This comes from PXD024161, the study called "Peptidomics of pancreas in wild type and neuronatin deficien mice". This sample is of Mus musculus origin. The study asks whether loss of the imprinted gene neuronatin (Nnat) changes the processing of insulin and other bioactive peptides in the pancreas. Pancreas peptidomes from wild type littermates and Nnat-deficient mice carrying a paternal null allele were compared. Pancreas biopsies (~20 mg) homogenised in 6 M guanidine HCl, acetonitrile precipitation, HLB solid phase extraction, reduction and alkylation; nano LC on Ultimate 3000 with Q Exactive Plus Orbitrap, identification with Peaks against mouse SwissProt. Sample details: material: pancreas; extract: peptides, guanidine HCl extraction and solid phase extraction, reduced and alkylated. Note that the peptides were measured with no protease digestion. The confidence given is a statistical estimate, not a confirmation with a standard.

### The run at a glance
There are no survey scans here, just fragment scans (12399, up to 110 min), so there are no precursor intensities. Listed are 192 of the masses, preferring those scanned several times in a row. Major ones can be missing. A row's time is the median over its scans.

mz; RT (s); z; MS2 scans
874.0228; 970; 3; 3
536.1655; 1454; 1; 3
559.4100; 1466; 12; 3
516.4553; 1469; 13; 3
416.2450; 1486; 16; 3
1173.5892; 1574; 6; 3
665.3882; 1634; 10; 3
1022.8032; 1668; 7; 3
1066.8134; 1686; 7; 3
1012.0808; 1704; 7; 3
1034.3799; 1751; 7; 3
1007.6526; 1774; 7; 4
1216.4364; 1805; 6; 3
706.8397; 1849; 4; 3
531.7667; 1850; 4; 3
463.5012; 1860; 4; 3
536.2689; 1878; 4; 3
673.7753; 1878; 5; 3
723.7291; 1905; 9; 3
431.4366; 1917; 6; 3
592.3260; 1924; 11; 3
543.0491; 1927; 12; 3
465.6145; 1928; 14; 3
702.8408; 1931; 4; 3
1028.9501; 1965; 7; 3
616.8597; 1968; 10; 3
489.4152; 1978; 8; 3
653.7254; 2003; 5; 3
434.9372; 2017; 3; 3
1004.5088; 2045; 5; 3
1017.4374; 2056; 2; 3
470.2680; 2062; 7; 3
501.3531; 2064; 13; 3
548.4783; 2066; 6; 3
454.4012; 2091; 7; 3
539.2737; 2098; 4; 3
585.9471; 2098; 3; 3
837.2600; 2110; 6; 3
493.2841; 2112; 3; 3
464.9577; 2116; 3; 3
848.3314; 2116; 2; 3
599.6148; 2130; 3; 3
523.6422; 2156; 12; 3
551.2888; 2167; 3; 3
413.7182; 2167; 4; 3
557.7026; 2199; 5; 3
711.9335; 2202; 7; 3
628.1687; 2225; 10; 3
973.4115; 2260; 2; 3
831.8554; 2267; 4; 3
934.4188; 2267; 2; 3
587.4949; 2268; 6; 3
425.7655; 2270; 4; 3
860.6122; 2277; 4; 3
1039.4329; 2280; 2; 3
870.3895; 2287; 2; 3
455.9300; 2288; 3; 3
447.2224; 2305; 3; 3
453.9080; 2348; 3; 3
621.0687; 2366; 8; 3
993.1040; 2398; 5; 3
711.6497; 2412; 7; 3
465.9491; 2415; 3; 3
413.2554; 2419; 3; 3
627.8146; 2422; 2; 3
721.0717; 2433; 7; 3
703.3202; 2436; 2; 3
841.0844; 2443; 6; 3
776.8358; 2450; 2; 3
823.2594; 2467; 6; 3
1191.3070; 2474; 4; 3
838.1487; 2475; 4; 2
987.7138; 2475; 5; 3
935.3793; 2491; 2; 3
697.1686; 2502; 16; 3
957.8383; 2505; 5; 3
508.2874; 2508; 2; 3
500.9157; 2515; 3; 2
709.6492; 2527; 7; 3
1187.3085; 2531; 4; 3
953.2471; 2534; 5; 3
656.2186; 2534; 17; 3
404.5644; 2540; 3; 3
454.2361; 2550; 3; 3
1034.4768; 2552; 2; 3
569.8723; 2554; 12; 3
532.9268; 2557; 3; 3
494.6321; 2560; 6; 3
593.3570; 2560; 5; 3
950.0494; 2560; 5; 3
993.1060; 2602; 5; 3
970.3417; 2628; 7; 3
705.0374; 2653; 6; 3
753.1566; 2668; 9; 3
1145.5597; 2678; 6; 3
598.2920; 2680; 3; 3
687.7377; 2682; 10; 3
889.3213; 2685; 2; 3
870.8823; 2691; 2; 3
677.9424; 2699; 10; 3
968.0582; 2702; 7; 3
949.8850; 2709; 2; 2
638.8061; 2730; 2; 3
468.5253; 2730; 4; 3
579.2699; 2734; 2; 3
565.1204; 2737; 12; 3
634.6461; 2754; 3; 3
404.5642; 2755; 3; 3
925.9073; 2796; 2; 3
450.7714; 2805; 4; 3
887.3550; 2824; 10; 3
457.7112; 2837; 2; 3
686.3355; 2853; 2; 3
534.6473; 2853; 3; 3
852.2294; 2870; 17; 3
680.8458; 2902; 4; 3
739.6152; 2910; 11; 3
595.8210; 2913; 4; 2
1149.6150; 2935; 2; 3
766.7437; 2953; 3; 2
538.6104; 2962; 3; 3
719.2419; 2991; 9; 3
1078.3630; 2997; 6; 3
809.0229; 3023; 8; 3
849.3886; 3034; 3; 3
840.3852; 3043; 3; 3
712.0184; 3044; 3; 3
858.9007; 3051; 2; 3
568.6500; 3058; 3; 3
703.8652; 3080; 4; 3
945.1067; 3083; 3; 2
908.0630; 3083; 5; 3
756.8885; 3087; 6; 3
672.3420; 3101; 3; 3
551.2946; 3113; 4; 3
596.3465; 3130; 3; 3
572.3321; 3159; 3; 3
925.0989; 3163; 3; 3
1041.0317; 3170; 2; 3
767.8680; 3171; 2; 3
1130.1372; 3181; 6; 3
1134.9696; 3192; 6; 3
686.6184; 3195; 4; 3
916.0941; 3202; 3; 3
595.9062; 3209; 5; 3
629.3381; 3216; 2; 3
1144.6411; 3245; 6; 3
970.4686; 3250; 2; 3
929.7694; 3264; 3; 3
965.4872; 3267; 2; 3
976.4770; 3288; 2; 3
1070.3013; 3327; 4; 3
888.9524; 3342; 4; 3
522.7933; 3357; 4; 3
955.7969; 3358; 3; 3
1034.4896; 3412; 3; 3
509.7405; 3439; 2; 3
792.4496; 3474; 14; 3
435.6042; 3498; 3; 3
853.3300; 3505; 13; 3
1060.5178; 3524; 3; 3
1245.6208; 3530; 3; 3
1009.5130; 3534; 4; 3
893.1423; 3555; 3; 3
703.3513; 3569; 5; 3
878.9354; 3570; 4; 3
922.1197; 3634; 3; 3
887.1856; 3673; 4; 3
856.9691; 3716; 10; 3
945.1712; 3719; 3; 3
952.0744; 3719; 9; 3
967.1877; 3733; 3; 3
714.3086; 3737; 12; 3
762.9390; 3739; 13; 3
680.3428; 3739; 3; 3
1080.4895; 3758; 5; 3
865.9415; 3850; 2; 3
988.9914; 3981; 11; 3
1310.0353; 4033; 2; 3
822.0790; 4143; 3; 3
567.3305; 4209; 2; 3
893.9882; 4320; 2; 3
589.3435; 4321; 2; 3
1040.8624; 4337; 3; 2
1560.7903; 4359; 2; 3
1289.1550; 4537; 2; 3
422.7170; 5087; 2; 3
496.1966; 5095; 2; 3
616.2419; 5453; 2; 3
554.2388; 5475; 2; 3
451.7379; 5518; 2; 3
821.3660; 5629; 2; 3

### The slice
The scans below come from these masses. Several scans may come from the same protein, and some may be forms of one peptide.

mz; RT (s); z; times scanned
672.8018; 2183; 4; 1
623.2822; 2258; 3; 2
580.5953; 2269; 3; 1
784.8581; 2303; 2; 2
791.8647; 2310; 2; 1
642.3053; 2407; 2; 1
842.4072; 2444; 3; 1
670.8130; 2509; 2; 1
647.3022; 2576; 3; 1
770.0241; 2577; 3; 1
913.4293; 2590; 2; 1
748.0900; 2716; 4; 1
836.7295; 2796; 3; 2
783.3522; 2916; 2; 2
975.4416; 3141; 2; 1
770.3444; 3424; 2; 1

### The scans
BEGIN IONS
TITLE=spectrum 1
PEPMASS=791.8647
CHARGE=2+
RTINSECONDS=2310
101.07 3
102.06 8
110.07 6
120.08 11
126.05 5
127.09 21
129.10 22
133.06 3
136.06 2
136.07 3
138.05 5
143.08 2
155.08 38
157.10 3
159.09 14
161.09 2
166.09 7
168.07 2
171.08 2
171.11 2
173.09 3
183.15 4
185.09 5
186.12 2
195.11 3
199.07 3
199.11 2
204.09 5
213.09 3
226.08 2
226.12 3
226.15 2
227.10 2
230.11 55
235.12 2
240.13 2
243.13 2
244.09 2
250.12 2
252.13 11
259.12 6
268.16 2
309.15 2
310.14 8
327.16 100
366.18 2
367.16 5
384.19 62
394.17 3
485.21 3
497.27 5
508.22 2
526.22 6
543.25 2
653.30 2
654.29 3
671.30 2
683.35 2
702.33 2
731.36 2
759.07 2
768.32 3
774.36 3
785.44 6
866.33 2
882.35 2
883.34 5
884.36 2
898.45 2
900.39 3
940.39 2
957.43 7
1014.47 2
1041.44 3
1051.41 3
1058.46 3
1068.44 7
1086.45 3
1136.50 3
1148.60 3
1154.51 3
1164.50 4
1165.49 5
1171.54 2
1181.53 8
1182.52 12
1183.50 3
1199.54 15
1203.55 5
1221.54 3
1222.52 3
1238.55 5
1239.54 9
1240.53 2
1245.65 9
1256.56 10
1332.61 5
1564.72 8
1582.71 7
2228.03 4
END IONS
Ions assigned:
133.06 → y1 +N
230.11 → y2 +P
327.16 → y3 +P
384.19 → y4 +G
497.27 → y5 +I
683.35 → y6 +W
543.25 → b5
671.30 → b6 +Q
1086.45 → b9 +NDW
1199.54 → b10 +I
1256.56 → b11 +G
213.09 → y2-17
309.15 → y3-18
310.14 → y3-17
366.18 → y4-18
367.16 → y4-17
226.08 → b2-17
526.22 → b5-17
653.30 → b6-18
654.29 → b6-17
768.32 → b7-17
882.35 → b8-18
883.34 → b8-17
1068.44 → b9-18
1181.53 → b10-18
1182.52 → b10-17
1238.55 → b11-18
1239.54 → b11-17
101.07 → a1
1058.46 → a9
1171.54 → a10
1582.71 → p
127.09 → internal-GP-28
155.08 → internal-GP
171.11 → internal-IG
186.12 → internal-GK
195.11 → internal-PP
244.09 → internal-DQ
252.13 → internal-GPP
268.16 → internal-IGP
159.09 → imm W
Match: QNGKDQNDWIGPPN, very strong

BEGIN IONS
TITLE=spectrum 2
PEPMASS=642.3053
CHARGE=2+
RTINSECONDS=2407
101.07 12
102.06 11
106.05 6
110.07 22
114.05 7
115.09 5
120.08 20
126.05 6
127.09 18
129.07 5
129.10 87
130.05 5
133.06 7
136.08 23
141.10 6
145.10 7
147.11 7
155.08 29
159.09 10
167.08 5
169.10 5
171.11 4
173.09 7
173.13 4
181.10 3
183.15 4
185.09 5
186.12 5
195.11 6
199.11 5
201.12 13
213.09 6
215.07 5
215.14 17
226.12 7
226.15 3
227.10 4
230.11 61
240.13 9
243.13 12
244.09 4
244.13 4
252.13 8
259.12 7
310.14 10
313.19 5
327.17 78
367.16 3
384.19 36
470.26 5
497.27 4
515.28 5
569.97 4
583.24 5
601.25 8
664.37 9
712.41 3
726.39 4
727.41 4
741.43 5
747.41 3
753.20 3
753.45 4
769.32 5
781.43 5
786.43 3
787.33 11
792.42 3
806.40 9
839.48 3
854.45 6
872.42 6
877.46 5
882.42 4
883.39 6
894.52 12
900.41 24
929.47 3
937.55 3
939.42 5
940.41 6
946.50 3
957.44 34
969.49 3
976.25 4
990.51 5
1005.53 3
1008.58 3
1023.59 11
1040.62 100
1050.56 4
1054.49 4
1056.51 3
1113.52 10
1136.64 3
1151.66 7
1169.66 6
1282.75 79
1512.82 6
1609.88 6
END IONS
Relative to scan 1, this peptide measures about 299.12 Da lighter. Recurring here: that scan's y1, y2, y3, y4 and y5. Shifted by that mass: scan 1's b5 to 244.13 (b2 here), b9 to 787.33 (b6 here), b11 to 957.44 (b8 here).
Ions assigned:
133.06 → y1 +N
230.11 → y2 +P
327.17 → y3 +P
384.19 → y4 +G
497.27 → y5 +I
244.13 → b2 +KD
601.25 → b5 +QND
787.33 → b6 +W
957.44 → b8 +IG
1054.49 → b9 +P
213.09 → y2-17
310.14 → y3-17
367.16 → y4-17
226.12 → b2-18
227.10 → b2-17
583.24 → b5-18
769.32 → b6-18
882.42 → b7-18
883.39 → b7-17
939.42 → b8-18
940.41 → b8-17
252.13 → internal-GPP
101.07 → imm Q
159.09 → imm W
Match: KDQNDWIGPPN, very strong

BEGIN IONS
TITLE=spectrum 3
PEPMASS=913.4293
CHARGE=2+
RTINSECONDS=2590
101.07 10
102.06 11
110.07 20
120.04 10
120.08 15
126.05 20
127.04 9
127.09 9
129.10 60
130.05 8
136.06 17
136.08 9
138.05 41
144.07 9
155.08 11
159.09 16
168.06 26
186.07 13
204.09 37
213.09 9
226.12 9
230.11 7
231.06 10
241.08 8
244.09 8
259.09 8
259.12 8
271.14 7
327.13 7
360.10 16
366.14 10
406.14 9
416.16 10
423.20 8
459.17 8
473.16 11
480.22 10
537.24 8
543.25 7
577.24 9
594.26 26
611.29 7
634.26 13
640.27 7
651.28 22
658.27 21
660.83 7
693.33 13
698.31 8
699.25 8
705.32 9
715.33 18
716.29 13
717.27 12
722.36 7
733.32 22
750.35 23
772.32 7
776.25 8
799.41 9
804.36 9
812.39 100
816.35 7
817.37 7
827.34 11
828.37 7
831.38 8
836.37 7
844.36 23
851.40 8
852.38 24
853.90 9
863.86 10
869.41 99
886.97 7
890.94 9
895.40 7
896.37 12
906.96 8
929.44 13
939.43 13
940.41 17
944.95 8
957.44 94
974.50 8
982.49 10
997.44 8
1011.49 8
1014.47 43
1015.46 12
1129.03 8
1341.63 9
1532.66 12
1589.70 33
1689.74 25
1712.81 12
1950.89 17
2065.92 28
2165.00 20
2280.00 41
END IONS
Ions assigned:
715.33 → y7
812.39 → y8 +P
869.41 → y9 +G
982.49 → y10 +I
543.25 → b5
658.27 → b6 +D
844.36 → b7 +W
957.44 → b8 +I
1014.47 → b9 +G
804.36 → b15^2
853.90 → b16^2 +V
102.06 → y1-18
698.31 → y7-17
851.40 → y9-18
852.38 → y9-17
640.27 → b6-18
827.34 → b7-17
939.43 → b8-18
940.41 → b8-17
997.44 → b9-17
1532.66 → b14-18
1589.70 → b15-18
1689.74 → b16-17
929.44 → a8
271.14 → internal-NGV
416.16 → internal-NDW
423.20 → internal-PPNN
473.16 → internal-DQND
537.24 → internal-PPNNN
594.26 → internal-PPNNNG
101.07 → imm Q
159.09 → imm W
Match: GKDQNDWIGPPNNNGVT, very strong

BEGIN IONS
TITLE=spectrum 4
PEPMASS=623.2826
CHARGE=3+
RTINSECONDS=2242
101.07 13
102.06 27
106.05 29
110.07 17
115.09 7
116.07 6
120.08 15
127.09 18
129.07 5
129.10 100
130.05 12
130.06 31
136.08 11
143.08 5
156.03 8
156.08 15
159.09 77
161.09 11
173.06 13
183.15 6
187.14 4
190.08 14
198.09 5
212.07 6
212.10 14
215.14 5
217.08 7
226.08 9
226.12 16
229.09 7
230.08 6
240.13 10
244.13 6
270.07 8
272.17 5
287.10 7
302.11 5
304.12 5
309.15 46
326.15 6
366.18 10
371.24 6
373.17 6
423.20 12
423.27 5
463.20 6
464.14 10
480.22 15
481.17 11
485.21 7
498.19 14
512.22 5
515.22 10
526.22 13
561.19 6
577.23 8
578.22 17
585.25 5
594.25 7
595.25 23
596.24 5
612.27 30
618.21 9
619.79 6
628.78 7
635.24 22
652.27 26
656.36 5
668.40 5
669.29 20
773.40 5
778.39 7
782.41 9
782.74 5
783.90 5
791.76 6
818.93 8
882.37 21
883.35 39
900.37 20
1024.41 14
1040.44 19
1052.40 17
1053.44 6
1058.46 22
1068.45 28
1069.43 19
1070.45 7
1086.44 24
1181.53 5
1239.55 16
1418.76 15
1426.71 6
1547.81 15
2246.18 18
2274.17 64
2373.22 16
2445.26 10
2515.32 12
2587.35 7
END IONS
Compared with scan 1, this peptide measures about 285.11 Da heavier. Moved by the same mass: scan 1's y2 to 515.22 (y5 here), y3 to 612.27 (y6 here), y4 to 669.29 (y7 here).
Ions assigned:
190.08 → y2 +NG
304.12 → y3 +N
515.22 → y5 +PN
612.27 → y6 +P
669.29 → y7 +G
900.37 → b8
628.78 → b11^2 +WIG
173.06 → y2-17
287.10 → y3-17
498.19 → y5-17
595.25 → y6-17
652.27 → y7-17
226.08 → b2-17
526.22 → b5-17
882.37 → b8-18
883.35 → b8-17
1068.45 → b9-18
1069.43 → b9-17
1181.53 → b10-18
1239.55 → b11-17
619.79 → b11-18^2
309.15 → internal-PPN
326.15 → internal-PNN
366.18 → internal-GPPN
159.09 → imm W
Match: QNGKDQNDWIGPPNNNG, strong

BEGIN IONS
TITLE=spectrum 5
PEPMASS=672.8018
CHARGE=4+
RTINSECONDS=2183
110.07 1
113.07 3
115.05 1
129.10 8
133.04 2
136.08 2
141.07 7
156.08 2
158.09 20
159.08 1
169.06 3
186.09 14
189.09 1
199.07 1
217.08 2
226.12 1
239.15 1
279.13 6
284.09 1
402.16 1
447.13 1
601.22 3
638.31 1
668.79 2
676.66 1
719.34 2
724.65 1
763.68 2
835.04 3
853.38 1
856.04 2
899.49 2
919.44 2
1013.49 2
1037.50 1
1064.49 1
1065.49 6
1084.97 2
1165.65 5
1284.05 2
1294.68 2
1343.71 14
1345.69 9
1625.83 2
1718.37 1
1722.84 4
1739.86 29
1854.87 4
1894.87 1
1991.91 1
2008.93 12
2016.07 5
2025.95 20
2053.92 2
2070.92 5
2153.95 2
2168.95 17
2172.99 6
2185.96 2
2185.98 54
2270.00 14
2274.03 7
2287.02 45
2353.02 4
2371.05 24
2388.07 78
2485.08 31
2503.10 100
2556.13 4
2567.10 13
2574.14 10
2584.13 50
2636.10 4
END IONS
Ions assigned:
1165.65 → y8
1294.68 → y9 +E
1739.86 → y12 +WVC(+57.02)
1854.87 → y13 +D
2025.95 → y15 +GN
1013.49 → y15^2
2185.98 → y16 +C(+57.02)
2287.02 → y17 +T
2388.07 → y18 +T
2503.10 → y19 +D
835.04 → y19^3
2574.14 → y20 +A
186.09 → b2 +NA
402.16 → b4 +DT
2556.13 → b20
115.05 → y1-18
1722.84 → y12-17
919.44 → y13-17^2
2008.93 → y15-17
2168.95 → y16-17
1084.97 → y16-17^2
2270.00 → y17-17
2371.05 → y18-17
2485.08 → y19-18
169.06 → b2-17
284.09 → b3-17
158.09 → a2
189.09 → internal-DT-28
199.07 → internal-DT-18
217.08 → internal-DT
447.13 → internal-C(+57.02)GND
110.07 → imm H
133.04 → imm C(cam)
Match: NADTTC(+57.02)GNDWVC(+57.02)EHRWRQIRN, very strong

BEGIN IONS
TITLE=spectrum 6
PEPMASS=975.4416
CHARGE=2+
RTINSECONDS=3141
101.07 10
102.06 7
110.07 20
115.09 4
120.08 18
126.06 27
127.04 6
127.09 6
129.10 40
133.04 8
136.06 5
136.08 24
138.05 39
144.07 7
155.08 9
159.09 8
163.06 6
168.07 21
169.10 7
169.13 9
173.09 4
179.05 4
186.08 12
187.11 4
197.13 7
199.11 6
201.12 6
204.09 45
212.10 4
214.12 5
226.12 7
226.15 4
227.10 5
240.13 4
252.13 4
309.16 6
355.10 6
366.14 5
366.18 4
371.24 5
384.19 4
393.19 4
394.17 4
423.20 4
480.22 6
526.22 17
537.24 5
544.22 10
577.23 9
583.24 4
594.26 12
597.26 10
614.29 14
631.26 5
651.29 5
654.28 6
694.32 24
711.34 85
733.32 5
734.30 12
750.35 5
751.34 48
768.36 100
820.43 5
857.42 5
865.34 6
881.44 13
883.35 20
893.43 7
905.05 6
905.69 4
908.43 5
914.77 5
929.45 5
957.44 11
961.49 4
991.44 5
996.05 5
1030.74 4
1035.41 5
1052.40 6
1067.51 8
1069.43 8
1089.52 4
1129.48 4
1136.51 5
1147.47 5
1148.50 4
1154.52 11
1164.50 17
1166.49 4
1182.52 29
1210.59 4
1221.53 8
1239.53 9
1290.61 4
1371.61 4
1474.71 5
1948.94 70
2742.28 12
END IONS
Ions assigned:
614.29 → y6
711.34 → y7 +P
768.36 → y8 +G
881.44 → y9 +I
526.22 → b5
654.28 → b6 +Q
883.35 → b8 +ND
1069.43 → b9 +W
1182.52 → b10 +I
1239.53 → b11 +G
597.26 → y6-17
694.32 → y7-17
751.34 → y8-17
393.19 → b4-18
394.17 → b4-17
865.34 → b8-18
1052.40 → b9-17
1164.50 → b10-18
583.24 → b10-17^2
1221.53 → b11-18
1154.52 → a10
252.13 → internal-GPP
309.16 → internal-PPN
366.18 → internal-GPPN
423.20 → internal-PPNN
537.24 → internal-PPNNN
594.26 → internal-PPNNNG
101.07 → imm Q
159.09 → imm W
Match: (-17.03)-QNGKDQNDWIGPPNNNGV, strong

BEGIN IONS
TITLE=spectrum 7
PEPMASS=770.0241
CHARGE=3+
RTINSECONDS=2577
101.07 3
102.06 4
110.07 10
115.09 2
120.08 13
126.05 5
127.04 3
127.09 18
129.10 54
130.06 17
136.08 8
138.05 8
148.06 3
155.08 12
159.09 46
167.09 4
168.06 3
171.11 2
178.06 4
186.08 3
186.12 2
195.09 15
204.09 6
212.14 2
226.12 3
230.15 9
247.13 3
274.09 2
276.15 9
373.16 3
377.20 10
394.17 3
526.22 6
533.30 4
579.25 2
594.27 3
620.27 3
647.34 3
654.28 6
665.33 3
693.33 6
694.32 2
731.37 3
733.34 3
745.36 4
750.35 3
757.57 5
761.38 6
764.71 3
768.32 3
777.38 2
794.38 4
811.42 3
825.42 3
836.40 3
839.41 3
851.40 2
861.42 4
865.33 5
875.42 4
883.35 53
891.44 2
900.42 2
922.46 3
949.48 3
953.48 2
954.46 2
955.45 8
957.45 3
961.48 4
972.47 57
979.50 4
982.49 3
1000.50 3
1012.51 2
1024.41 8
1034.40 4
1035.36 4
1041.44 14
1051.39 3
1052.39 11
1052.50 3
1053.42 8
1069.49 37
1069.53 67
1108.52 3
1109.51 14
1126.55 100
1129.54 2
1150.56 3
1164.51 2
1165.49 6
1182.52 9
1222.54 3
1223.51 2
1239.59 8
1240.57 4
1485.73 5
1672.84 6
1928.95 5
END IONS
Relative to scan 6, the neutral mass is about 358.18 Da heavier. Shared peaks include that scan's b5, b6, b8 and b10. Shifted by that mass: that scan's y6 to 972.47 (y9 here), y7 to 1069.53 (y10 here), y8 to 1126.55 (y11 here).
Ions assigned:
148.06 → y1 +E
276.15 → y2 +K
377.20 → y3 +T
533.30 → y5 +GV
647.34 → y6 +N
761.38 → y7 +N
875.42 → y8 +N
972.47 → y9 +P
1069.53 → y10 +P
1126.55 → y11 +G
526.22 → b5
654.28 → b6 +Q
768.32 → b7 +N
883.35 → b8 +D
1182.52 → b10 +WI
620.27 → b11^2 +G
954.46 → y9-18
955.45 → y9-17
1052.50 → y10-17
1108.52 → y11-18
1109.51 → y11-17
394.17 → b4-17
1052.39 → b9-17
1164.51 → b10-18
1165.49 → b10-17
127.09 → internal-GP-28
155.08 → internal-GP
171.11 → internal-IG
186.12 → internal-GK
212.14 → internal-TK-18
230.15 → internal-TK
594.27 → internal-PPNNNG
101.07 → imm Q
102.06 → imm E
159.09 → imm W
Match: (-17.03)-QNGKDQNDWIGPPNNNGVTKE, very strong

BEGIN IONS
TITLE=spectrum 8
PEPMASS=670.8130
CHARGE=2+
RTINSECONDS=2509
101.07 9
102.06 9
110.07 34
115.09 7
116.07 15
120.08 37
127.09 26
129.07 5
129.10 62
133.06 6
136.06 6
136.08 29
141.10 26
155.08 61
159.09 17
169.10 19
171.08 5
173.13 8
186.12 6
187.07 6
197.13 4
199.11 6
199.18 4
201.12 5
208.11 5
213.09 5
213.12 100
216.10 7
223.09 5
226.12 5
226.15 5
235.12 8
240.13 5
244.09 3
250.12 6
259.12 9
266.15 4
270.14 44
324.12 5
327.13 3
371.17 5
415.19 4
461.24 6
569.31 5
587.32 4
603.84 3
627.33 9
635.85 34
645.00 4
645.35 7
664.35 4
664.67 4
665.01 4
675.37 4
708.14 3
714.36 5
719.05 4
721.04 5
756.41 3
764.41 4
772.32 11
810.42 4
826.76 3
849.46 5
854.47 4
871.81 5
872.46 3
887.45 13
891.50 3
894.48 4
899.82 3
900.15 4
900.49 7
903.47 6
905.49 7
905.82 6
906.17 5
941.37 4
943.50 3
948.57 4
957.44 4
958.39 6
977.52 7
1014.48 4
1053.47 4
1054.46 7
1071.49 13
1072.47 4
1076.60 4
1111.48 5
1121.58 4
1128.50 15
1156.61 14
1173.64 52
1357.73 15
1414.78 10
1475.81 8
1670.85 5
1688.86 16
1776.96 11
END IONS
Ions assigned:
116.07 → y1 +P
213.12 → y2 +P
270.14 → y3 +G
569.31 → y5 +WI
415.19 → b4
772.32 → b7 +QND
958.39 → b8 +W
1071.49 → b9 +I
1128.50 → b10 +G
941.37 → b8-17
1053.47 → b9-18
1054.46 → b9-17
1111.48 → b10-17
101.07 → imm Q
159.09 → imm W
Match: NGKDQNDWIGPP, very strong

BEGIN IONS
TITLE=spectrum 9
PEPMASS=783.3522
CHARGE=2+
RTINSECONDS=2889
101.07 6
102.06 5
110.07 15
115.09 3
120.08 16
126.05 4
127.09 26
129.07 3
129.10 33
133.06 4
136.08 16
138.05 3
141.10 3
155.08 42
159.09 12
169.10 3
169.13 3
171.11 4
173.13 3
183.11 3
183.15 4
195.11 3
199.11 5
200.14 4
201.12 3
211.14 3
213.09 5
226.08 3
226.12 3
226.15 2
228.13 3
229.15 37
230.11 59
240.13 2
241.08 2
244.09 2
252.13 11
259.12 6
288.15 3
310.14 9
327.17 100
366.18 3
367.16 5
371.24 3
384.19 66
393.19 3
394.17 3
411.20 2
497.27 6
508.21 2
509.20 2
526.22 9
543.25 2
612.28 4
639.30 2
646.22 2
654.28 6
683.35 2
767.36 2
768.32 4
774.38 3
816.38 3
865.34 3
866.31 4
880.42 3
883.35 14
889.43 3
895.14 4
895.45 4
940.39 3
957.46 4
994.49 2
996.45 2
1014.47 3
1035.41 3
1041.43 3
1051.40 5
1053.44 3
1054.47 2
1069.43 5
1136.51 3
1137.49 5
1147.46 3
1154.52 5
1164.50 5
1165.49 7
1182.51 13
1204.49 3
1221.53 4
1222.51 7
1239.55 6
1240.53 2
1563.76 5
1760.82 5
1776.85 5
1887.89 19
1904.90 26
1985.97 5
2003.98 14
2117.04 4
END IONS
Against scan 1, this peptide measures about 17.02 Da lighter. The peaks in common include that scan's y1, y2, y3, y4, y5 and y6. Moved by the same mass: scan 1's b5 to 526.22, b6 to 654.28, b9 to 1069.43, b10 to 1182.51.
Ions assigned:
133.06 → y1 +N
230.11 → y2 +P
327.17 → y3 +P
384.19 → y4 +G
497.27 → y5 +I
683.35 → y6 +W
226.08 → b2 +(-17.03)-QN
411.20 → b4 +GK
526.22 → b5 +D
654.28 → b6 +Q
768.32 → b7 +N
883.35 → b8 +D
1069.43 → b9 +W
1182.51 → b10 +I
213.09 → y2-17
310.14 → y3-17
366.18 → y4-18
367.16 → y4-17
1137.49 → y10-18
393.19 → b4-18
394.17 → b4-17
508.21 → b5-18
509.20 → b5-17
865.34 → b8-18
866.31 → b8-17
1164.50 → b10-18
1165.49 → b10-17
1221.53 → b11-18
1222.51 → b11-17
1041.43 → a9
1154.52 → a10
127.09 → internal-GP-28
155.08 → internal-GP
171.11 → internal-IG
195.11 → internal-PP
244.09 → internal-DQ
252.13 → internal-GPP
159.09 → imm W
Match: (-17.03)-QNGKDQNDWIGPPN, very strong

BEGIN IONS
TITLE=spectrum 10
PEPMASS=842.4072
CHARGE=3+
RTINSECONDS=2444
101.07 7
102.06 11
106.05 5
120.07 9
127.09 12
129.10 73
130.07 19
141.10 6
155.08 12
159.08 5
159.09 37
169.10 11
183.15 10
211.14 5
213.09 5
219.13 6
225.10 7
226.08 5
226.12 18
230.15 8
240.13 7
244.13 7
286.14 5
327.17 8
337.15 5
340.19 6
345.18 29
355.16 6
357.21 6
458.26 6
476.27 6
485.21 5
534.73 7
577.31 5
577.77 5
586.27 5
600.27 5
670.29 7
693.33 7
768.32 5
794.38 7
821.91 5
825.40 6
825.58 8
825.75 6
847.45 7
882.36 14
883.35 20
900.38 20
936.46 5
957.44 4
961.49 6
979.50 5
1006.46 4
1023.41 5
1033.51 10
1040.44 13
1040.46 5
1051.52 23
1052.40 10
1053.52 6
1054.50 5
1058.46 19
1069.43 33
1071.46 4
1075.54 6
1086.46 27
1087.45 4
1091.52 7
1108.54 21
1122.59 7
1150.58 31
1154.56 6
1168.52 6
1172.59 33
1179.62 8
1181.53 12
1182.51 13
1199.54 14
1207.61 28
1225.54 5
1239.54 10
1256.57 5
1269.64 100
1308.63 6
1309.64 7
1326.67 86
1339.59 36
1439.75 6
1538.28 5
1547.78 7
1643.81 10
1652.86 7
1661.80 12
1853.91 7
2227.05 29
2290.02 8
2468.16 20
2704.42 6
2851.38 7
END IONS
Relative to scan 4, this peptide measures about 657.37 Da heavier. Recurring here: scan 4's b8. Moved by the same mass: that scan's y2 to 847.45 (y8 here), y3 to 961.49 (y9 here), y5 to 1172.59 (y11 here), y6 to 1269.64 (y12 here), y7 to 1326.67 (y13 here).
Ions assigned:
120.07 → y1 +T
219.13 → y2 +V
476.27 → y4 +KE
577.31 → y5 +T
847.45 → y8 +NGV
961.49 → y9 +N
1075.54 → y10 +N
1172.59 → y11 +P
1269.64 → y12 +P
1326.67 → y13 +G
1439.75 → y14 +I
900.38 → b8
1086.46 → b9 +W
1199.54 → b10 +I
600.27 → b10^2
1256.57 → b11 +G
102.06 → y1-18
458.26 → y4-18
1154.56 → y11-18
1308.63 → y13-18
1309.64 → y13-17
225.10 → b2-18
226.08 → b2-17
768.32 → b7-17
882.36 → b8-18
883.35 → b8-17
1069.43 → b9-17
534.73 → b9-18^2
1181.53 → b10-18
1182.51 → b10-17
1239.54 → b11-17
2290.02 → b21-17
101.07 → a1
1058.46 → a9
127.09 → internal-GP-28
155.08 → internal-GP
230.15 → internal-TK
244.13 → internal-KD
357.21 → internal-KEV
159.09 → imm W
Match: QNGKDQNDWIGPPNNNGVTKEVT, very strong

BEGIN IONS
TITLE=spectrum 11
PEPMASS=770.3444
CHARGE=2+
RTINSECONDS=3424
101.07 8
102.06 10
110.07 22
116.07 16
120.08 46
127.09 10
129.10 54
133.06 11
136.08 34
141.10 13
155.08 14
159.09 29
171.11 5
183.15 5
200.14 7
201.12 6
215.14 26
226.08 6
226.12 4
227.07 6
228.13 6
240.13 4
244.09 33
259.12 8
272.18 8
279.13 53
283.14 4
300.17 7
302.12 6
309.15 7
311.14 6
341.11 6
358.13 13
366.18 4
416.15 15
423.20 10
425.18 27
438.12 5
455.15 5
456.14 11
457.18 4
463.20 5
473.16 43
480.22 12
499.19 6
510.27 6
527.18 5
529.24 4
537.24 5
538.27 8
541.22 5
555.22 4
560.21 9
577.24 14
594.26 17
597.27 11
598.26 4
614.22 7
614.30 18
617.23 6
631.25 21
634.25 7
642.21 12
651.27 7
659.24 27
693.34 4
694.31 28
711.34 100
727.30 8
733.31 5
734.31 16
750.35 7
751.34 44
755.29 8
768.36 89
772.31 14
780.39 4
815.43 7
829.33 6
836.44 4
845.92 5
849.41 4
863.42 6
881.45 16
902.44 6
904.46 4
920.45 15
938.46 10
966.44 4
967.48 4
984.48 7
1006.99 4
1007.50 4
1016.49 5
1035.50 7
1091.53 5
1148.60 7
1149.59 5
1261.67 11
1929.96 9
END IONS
Compared with scan 6, the neutral mass is about 410.19 Da lighter. The peaks in common include that scan's y7, y8 and y9. Shifted by that mass: that scan's b6 to 244.09 (b2 here), b8 to 473.16 (b4 here), b9 to 659.24 (b5 here), b10 to 772.31 (b6 here), b11 to 829.33 (b7 here).
Ions assigned:
711.34 → y7
768.36 → y8 +G
881.45 → y9 +I
244.09 → b2 +DQ
358.13 → b3 +N
473.16 → b4 +D
659.24 → b5 +W
772.31 → b6 +I
829.33 → b7 +G
597.27 → y6-17
694.31 → y7-17
751.34 → y8-17
226.08 → b2-18
227.07 → b2-17
341.11 → b3-17
455.15 → b4-18
456.14 → b4-17
642.21 → b5-17
755.29 → b6-17
631.25 → a5
309.15 → internal-PPN
366.18 → internal-GPPN
416.15 → internal-NDW
423.20 → internal-PPNN
529.24 → internal-NDWI
537.24 → internal-PPNNN
594.26 → internal-PPNNNG
101.07 → imm Q
159.09 → imm W
Match: DQNDWIGPPNNNGV, very strong

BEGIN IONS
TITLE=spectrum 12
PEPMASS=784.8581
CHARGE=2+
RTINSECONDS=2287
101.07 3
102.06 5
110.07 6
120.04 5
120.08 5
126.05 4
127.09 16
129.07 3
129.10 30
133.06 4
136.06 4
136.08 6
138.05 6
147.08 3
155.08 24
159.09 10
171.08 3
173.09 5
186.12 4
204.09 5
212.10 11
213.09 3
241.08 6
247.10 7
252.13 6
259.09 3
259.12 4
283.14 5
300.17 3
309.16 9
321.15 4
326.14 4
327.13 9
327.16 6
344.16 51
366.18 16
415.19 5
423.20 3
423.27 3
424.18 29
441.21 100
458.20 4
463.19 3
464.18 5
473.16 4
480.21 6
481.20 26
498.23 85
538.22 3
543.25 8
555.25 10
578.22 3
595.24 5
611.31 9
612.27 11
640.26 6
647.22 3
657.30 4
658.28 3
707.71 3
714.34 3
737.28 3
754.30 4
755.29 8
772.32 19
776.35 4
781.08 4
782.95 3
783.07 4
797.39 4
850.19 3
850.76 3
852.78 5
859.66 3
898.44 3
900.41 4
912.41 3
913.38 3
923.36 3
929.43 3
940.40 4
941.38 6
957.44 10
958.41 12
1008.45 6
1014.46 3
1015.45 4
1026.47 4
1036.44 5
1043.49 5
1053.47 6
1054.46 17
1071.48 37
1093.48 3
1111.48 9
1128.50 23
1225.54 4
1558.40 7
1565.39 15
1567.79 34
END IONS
Compared with scan 8, the neutral mass is about 228.09 Da heavier. The peaks in common include that scan's b4, b7, b8, b9 and b10. Moved by the same mass: scan 8's y1 to 344.16 (y3 here), y2 to 441.21 (y4 here), y3 to 498.23 (y5 here), y5 to 797.39 (y7 here).
Ions assigned:
133.06 → y1 +N
247.10 → y2 +N
344.16 → y3 +P
441.21 → y4 +P
498.23 → y5 +G
611.31 → y6 +I
797.39 → y7 +W
912.41 → y8 +D
1026.47 → y9 +N
300.17 → b3 +NGK
415.19 → b4 +D
543.25 → b5 +Q
657.30 → b6 +N
772.32 → b7 +D
958.41 → b8 +W
1071.48 → b9 +I
1128.50 → b10 +G
1225.54 → b11 +P
326.14 → y3-18
327.13 → y3-17
423.20 → y4-18
424.18 → y4-17
481.20 → y5-17
1008.45 → y9-18
283.14 → b3-17
640.26 → b6-17
754.30 → b7-18
755.29 → b7-17
940.40 → b8-18
941.38 → b8-17
1053.47 → b9-18
1054.46 → b9-17
1111.48 → b10-17
1043.49 → a9
776.35 → p-17^2
127.09 → internal-GP-28
155.08 → internal-GP
186.12 → internal-GK
212.10 → internal-PN
252.13 → internal-GPP
309.16 → internal-PPN
366.18 → internal-GPPN
473.16 → internal-DQND
101.07 → imm Q
159.09 → imm W
Match: NGKDQNDWIGPPNN, very strong

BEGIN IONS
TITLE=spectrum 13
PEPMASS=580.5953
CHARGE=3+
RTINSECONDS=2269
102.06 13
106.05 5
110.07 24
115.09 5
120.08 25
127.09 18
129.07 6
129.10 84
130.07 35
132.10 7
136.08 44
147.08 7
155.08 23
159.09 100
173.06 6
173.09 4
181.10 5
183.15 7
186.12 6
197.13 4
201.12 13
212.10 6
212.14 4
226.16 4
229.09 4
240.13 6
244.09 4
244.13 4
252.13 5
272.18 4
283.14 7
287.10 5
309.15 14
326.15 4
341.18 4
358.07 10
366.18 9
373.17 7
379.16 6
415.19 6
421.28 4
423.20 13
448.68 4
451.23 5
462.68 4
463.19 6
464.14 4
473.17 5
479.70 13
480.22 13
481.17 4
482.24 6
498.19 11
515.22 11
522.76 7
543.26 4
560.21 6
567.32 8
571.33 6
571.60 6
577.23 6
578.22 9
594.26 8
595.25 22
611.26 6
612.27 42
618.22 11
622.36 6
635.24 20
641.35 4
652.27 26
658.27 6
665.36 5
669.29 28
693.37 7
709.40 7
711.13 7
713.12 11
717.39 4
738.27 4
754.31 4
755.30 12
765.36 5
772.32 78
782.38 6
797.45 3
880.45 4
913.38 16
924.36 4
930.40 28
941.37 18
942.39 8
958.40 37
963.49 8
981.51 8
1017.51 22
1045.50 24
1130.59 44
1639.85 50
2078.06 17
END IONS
Against scan 4, this peptide measures about 128.06 Da lighter. The peaks in common include that scan's y5, y6 and y7. Moved by the same mass: scan 4's b8 to 772.32 (b7 here).
Ions assigned:
515.22 → y5
612.27 → y6 +P
669.29 → y7 +G
782.38 → y8 +I
415.19 → b4
543.26 → b5 +Q
772.32 → b7 +ND
958.40 → b8 +W
479.70 → b8^2
173.06 → y2-17
287.10 → y3-17
498.19 → y5-17
595.25 → y6-17
652.27 → y7-17
283.14 → b3-17
754.31 → b7-18
755.30 → b7-17
941.37 → b8-17
930.40 → a8
252.13 → internal-GPP
309.15 → internal-PPN
326.15 → internal-PNN
366.18 → internal-GPPN
423.20 → internal-PPNN
159.09 → imm W
Match: NGKDQNDWIGPPNNNG, strong

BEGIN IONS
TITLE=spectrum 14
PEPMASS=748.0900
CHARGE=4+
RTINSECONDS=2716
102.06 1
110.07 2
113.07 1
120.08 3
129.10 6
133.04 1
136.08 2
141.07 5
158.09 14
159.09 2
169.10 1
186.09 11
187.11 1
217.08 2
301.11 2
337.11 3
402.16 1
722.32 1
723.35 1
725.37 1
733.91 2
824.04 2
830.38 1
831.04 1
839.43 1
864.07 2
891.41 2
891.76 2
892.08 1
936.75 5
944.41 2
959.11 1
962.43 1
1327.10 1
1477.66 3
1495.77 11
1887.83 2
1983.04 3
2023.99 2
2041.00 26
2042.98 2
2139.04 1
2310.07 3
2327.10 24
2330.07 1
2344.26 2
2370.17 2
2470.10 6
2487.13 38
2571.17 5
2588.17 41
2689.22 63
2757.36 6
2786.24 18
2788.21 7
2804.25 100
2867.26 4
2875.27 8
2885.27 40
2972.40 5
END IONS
Relative to scan 5, this peptide measures about 301.15 Da heavier. The peaks in common include that scan's b2 and b4. Moved by the same mass: that scan's y12 to 2041.00 (y15 here), y15 to 2327.10 (y18 here), y16 to 2487.13 (y19 here), y17 to 2588.17 (y20 here), y18 to 2689.22 (y21 here).
Ions assigned:
733.91 → y11^2
2041.00 → y15
2327.10 → y18 +GND
2487.13 → y19 +C(+57.02)
2588.17 → y20 +T
2689.22 → y21 +T
2804.25 → y22 +D
2875.27 → y23 +A
959.11 → y23^3
186.09 → b2 +NA
301.11 → b3 +D
402.16 → b4 +T
2023.99 → y15-17
2310.07 → y18-17
2470.10 → y19-17
2571.17 → y20-17
2786.24 → y22-18
158.09 → a2
217.08 → internal-DT
102.06 → imm E
110.07 → imm H
133.04 → imm C(cam)
159.09 → imm W
Match: NADTTC(+57.02)GNDWVC(+57.02)EHRWRQIRNMVA, strong

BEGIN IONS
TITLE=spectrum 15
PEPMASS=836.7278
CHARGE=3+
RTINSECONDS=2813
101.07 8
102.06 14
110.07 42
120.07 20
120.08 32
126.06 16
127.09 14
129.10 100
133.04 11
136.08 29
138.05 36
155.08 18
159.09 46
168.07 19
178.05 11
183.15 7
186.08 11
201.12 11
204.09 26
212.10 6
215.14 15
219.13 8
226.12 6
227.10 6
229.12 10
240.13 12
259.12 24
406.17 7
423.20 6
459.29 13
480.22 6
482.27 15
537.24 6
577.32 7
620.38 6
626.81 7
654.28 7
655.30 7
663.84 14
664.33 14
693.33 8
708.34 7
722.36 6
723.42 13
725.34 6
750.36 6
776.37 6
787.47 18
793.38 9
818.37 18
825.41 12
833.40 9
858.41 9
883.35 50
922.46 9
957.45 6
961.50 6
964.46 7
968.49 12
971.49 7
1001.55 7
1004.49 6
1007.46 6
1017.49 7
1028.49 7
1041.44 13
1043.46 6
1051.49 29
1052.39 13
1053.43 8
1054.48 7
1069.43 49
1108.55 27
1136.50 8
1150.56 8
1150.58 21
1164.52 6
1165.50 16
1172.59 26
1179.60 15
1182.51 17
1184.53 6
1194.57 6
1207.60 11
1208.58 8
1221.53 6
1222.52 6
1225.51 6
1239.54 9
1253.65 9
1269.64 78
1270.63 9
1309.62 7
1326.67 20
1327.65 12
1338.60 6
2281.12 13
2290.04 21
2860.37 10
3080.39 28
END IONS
Compared with scan 10, the neutral mass is about 17.04 Da lighter. Recurring here: that scan's y1, y2, y5, y9, y11, y12 and y13. Moved by the same mass: scan 10's b8 to 883.35, b9 to 1069.43, b10 to 1182.51, b11 to 1239.54.
Ions assigned:
120.07 → y1 +T
219.13 → y2 +V
577.32 → y5 +TKE
961.50 → y9
1172.59 → y11 +PN
1269.64 → y12 +P
1326.67 → y13 +G
663.84 → y13^2
654.28 → b6
883.35 → b8 +ND
1069.43 → b9 +W
1182.51 → b10 +I
1239.54 → b11 +G
2290.04 → b21
102.06 → y1-18
201.12 → y2-18
626.81 → y12-17^2
1309.62 → y13-17
1164.52 → b10-18
1165.50 → b10-17
1221.53 → b11-18
1222.52 → b11-17
1041.44 → a9
423.20 → internal-PPNN
537.24 → internal-PPNNN
159.09 → imm W
Match: (-17.03)-QNGKDQNDWIGPPNNNGVTKEVT, strong

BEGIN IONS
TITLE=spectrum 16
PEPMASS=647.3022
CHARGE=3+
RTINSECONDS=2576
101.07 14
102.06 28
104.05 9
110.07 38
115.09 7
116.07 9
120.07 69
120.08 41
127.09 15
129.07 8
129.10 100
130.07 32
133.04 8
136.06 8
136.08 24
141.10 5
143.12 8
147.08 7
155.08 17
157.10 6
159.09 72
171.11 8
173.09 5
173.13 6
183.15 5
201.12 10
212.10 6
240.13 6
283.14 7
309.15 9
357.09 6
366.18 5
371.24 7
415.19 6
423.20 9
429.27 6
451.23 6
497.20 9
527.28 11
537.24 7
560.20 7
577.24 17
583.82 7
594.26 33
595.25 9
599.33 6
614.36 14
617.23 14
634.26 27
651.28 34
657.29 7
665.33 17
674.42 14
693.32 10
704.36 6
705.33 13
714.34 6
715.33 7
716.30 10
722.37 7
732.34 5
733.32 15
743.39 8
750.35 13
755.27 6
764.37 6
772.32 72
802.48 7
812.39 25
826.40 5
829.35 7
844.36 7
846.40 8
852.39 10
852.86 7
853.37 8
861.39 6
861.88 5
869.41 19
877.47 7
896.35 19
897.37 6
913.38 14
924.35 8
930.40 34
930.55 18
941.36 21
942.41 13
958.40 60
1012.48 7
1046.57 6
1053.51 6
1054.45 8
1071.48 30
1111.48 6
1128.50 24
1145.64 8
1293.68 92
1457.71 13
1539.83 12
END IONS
Against scan 3, this peptide measures about 114.04 Da heavier. The peaks in common include that scan's y7, y8 and y9. Moved by the same mass: scan 3's b5 to 657.29 (b6 here), b6 to 772.32 (b7 here), b7 to 958.40 (b8 here), b8 to 1071.48 (b9 here), b9 to 1128.50 (b10 here).
Ions assigned:
120.07 → y1 +T
715.33 → y7
812.39 → y8 +P
869.41 → y9 +G
415.19 → b4
657.29 → b6 +QN
772.32 → b7 +D
958.40 → b8 +W
1071.48 → b9 +I
1128.50 → b10 +G
861.39 → b16^2
102.06 → y1-18
201.12 → y2-18
852.39 → y9-17
283.14 → b3-17
941.36 → b8-17
1054.45 → b9-17
1111.48 → b10-17
852.86 → b16-17^2
930.40 → a8
309.15 → internal-PPN
366.18 → internal-GPPN
423.20 → internal-PPNN
537.24 → internal-PPNNN
594.26 → internal-PPNNNG
101.07 → imm Q
159.09 → imm W
Match: NGKDQNDWIGPPNNNGVT, very strong

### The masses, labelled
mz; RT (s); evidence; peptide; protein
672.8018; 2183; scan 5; NADTTC(+57.02)GNDWVC(+57.02)EHRWRQIRN; Amy2a5
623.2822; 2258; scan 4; QNGKDQNDWIGPPNNNG; Amy2a5
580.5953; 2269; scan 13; NGKDQNDWIGPPNNNG; Amy2a5
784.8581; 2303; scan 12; NGKDQNDWIGPPNN; Amy2a5
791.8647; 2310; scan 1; QNGKDQNDWIGPPN; Amy2a5
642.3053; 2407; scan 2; KDQNDWIGPPN; Amy2a5
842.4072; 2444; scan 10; QNGKDQNDWIGPPNNNGVTKEVT; Amy2a5
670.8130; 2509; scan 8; NGKDQNDWIGPP; Amy2a5
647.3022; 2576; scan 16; NGKDQNDWIGPPNNNGVT; Amy2a5
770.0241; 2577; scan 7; (-17.03)-QNGKDQNDWIGPPNNNGVTKE; Amy2a5
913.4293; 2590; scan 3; GKDQNDWIGPPNNNGVT; Amy2a5
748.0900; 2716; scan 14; NADTTC(+57.02)GNDWVC(+57.02)EHRWRQIRNMVA; Amy2a5
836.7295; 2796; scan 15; (-17.03)-QNGKDQNDWIGPPNNNGVTKEVT; Amy2a5
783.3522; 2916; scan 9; (-17.03)-QNGKDQNDWIGPPN; Amy2a5
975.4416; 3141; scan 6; (-17.03)-QNGKDQNDWIGPPNNNGV; Amy2a5
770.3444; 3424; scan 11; DQNDWIGPPNNNGV; Amy2a5

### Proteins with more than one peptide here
- Scans 1, 2, 3, 4, 5, 6, 7, 8, 9, 10, 11, 12, 13, 14, 15 and 16: 14 peptides of Pancreatic alpha-amylase 2a5 (Amy2a5, P00688). These scans cover residues 361-383 and 385-408 of its 508 residues.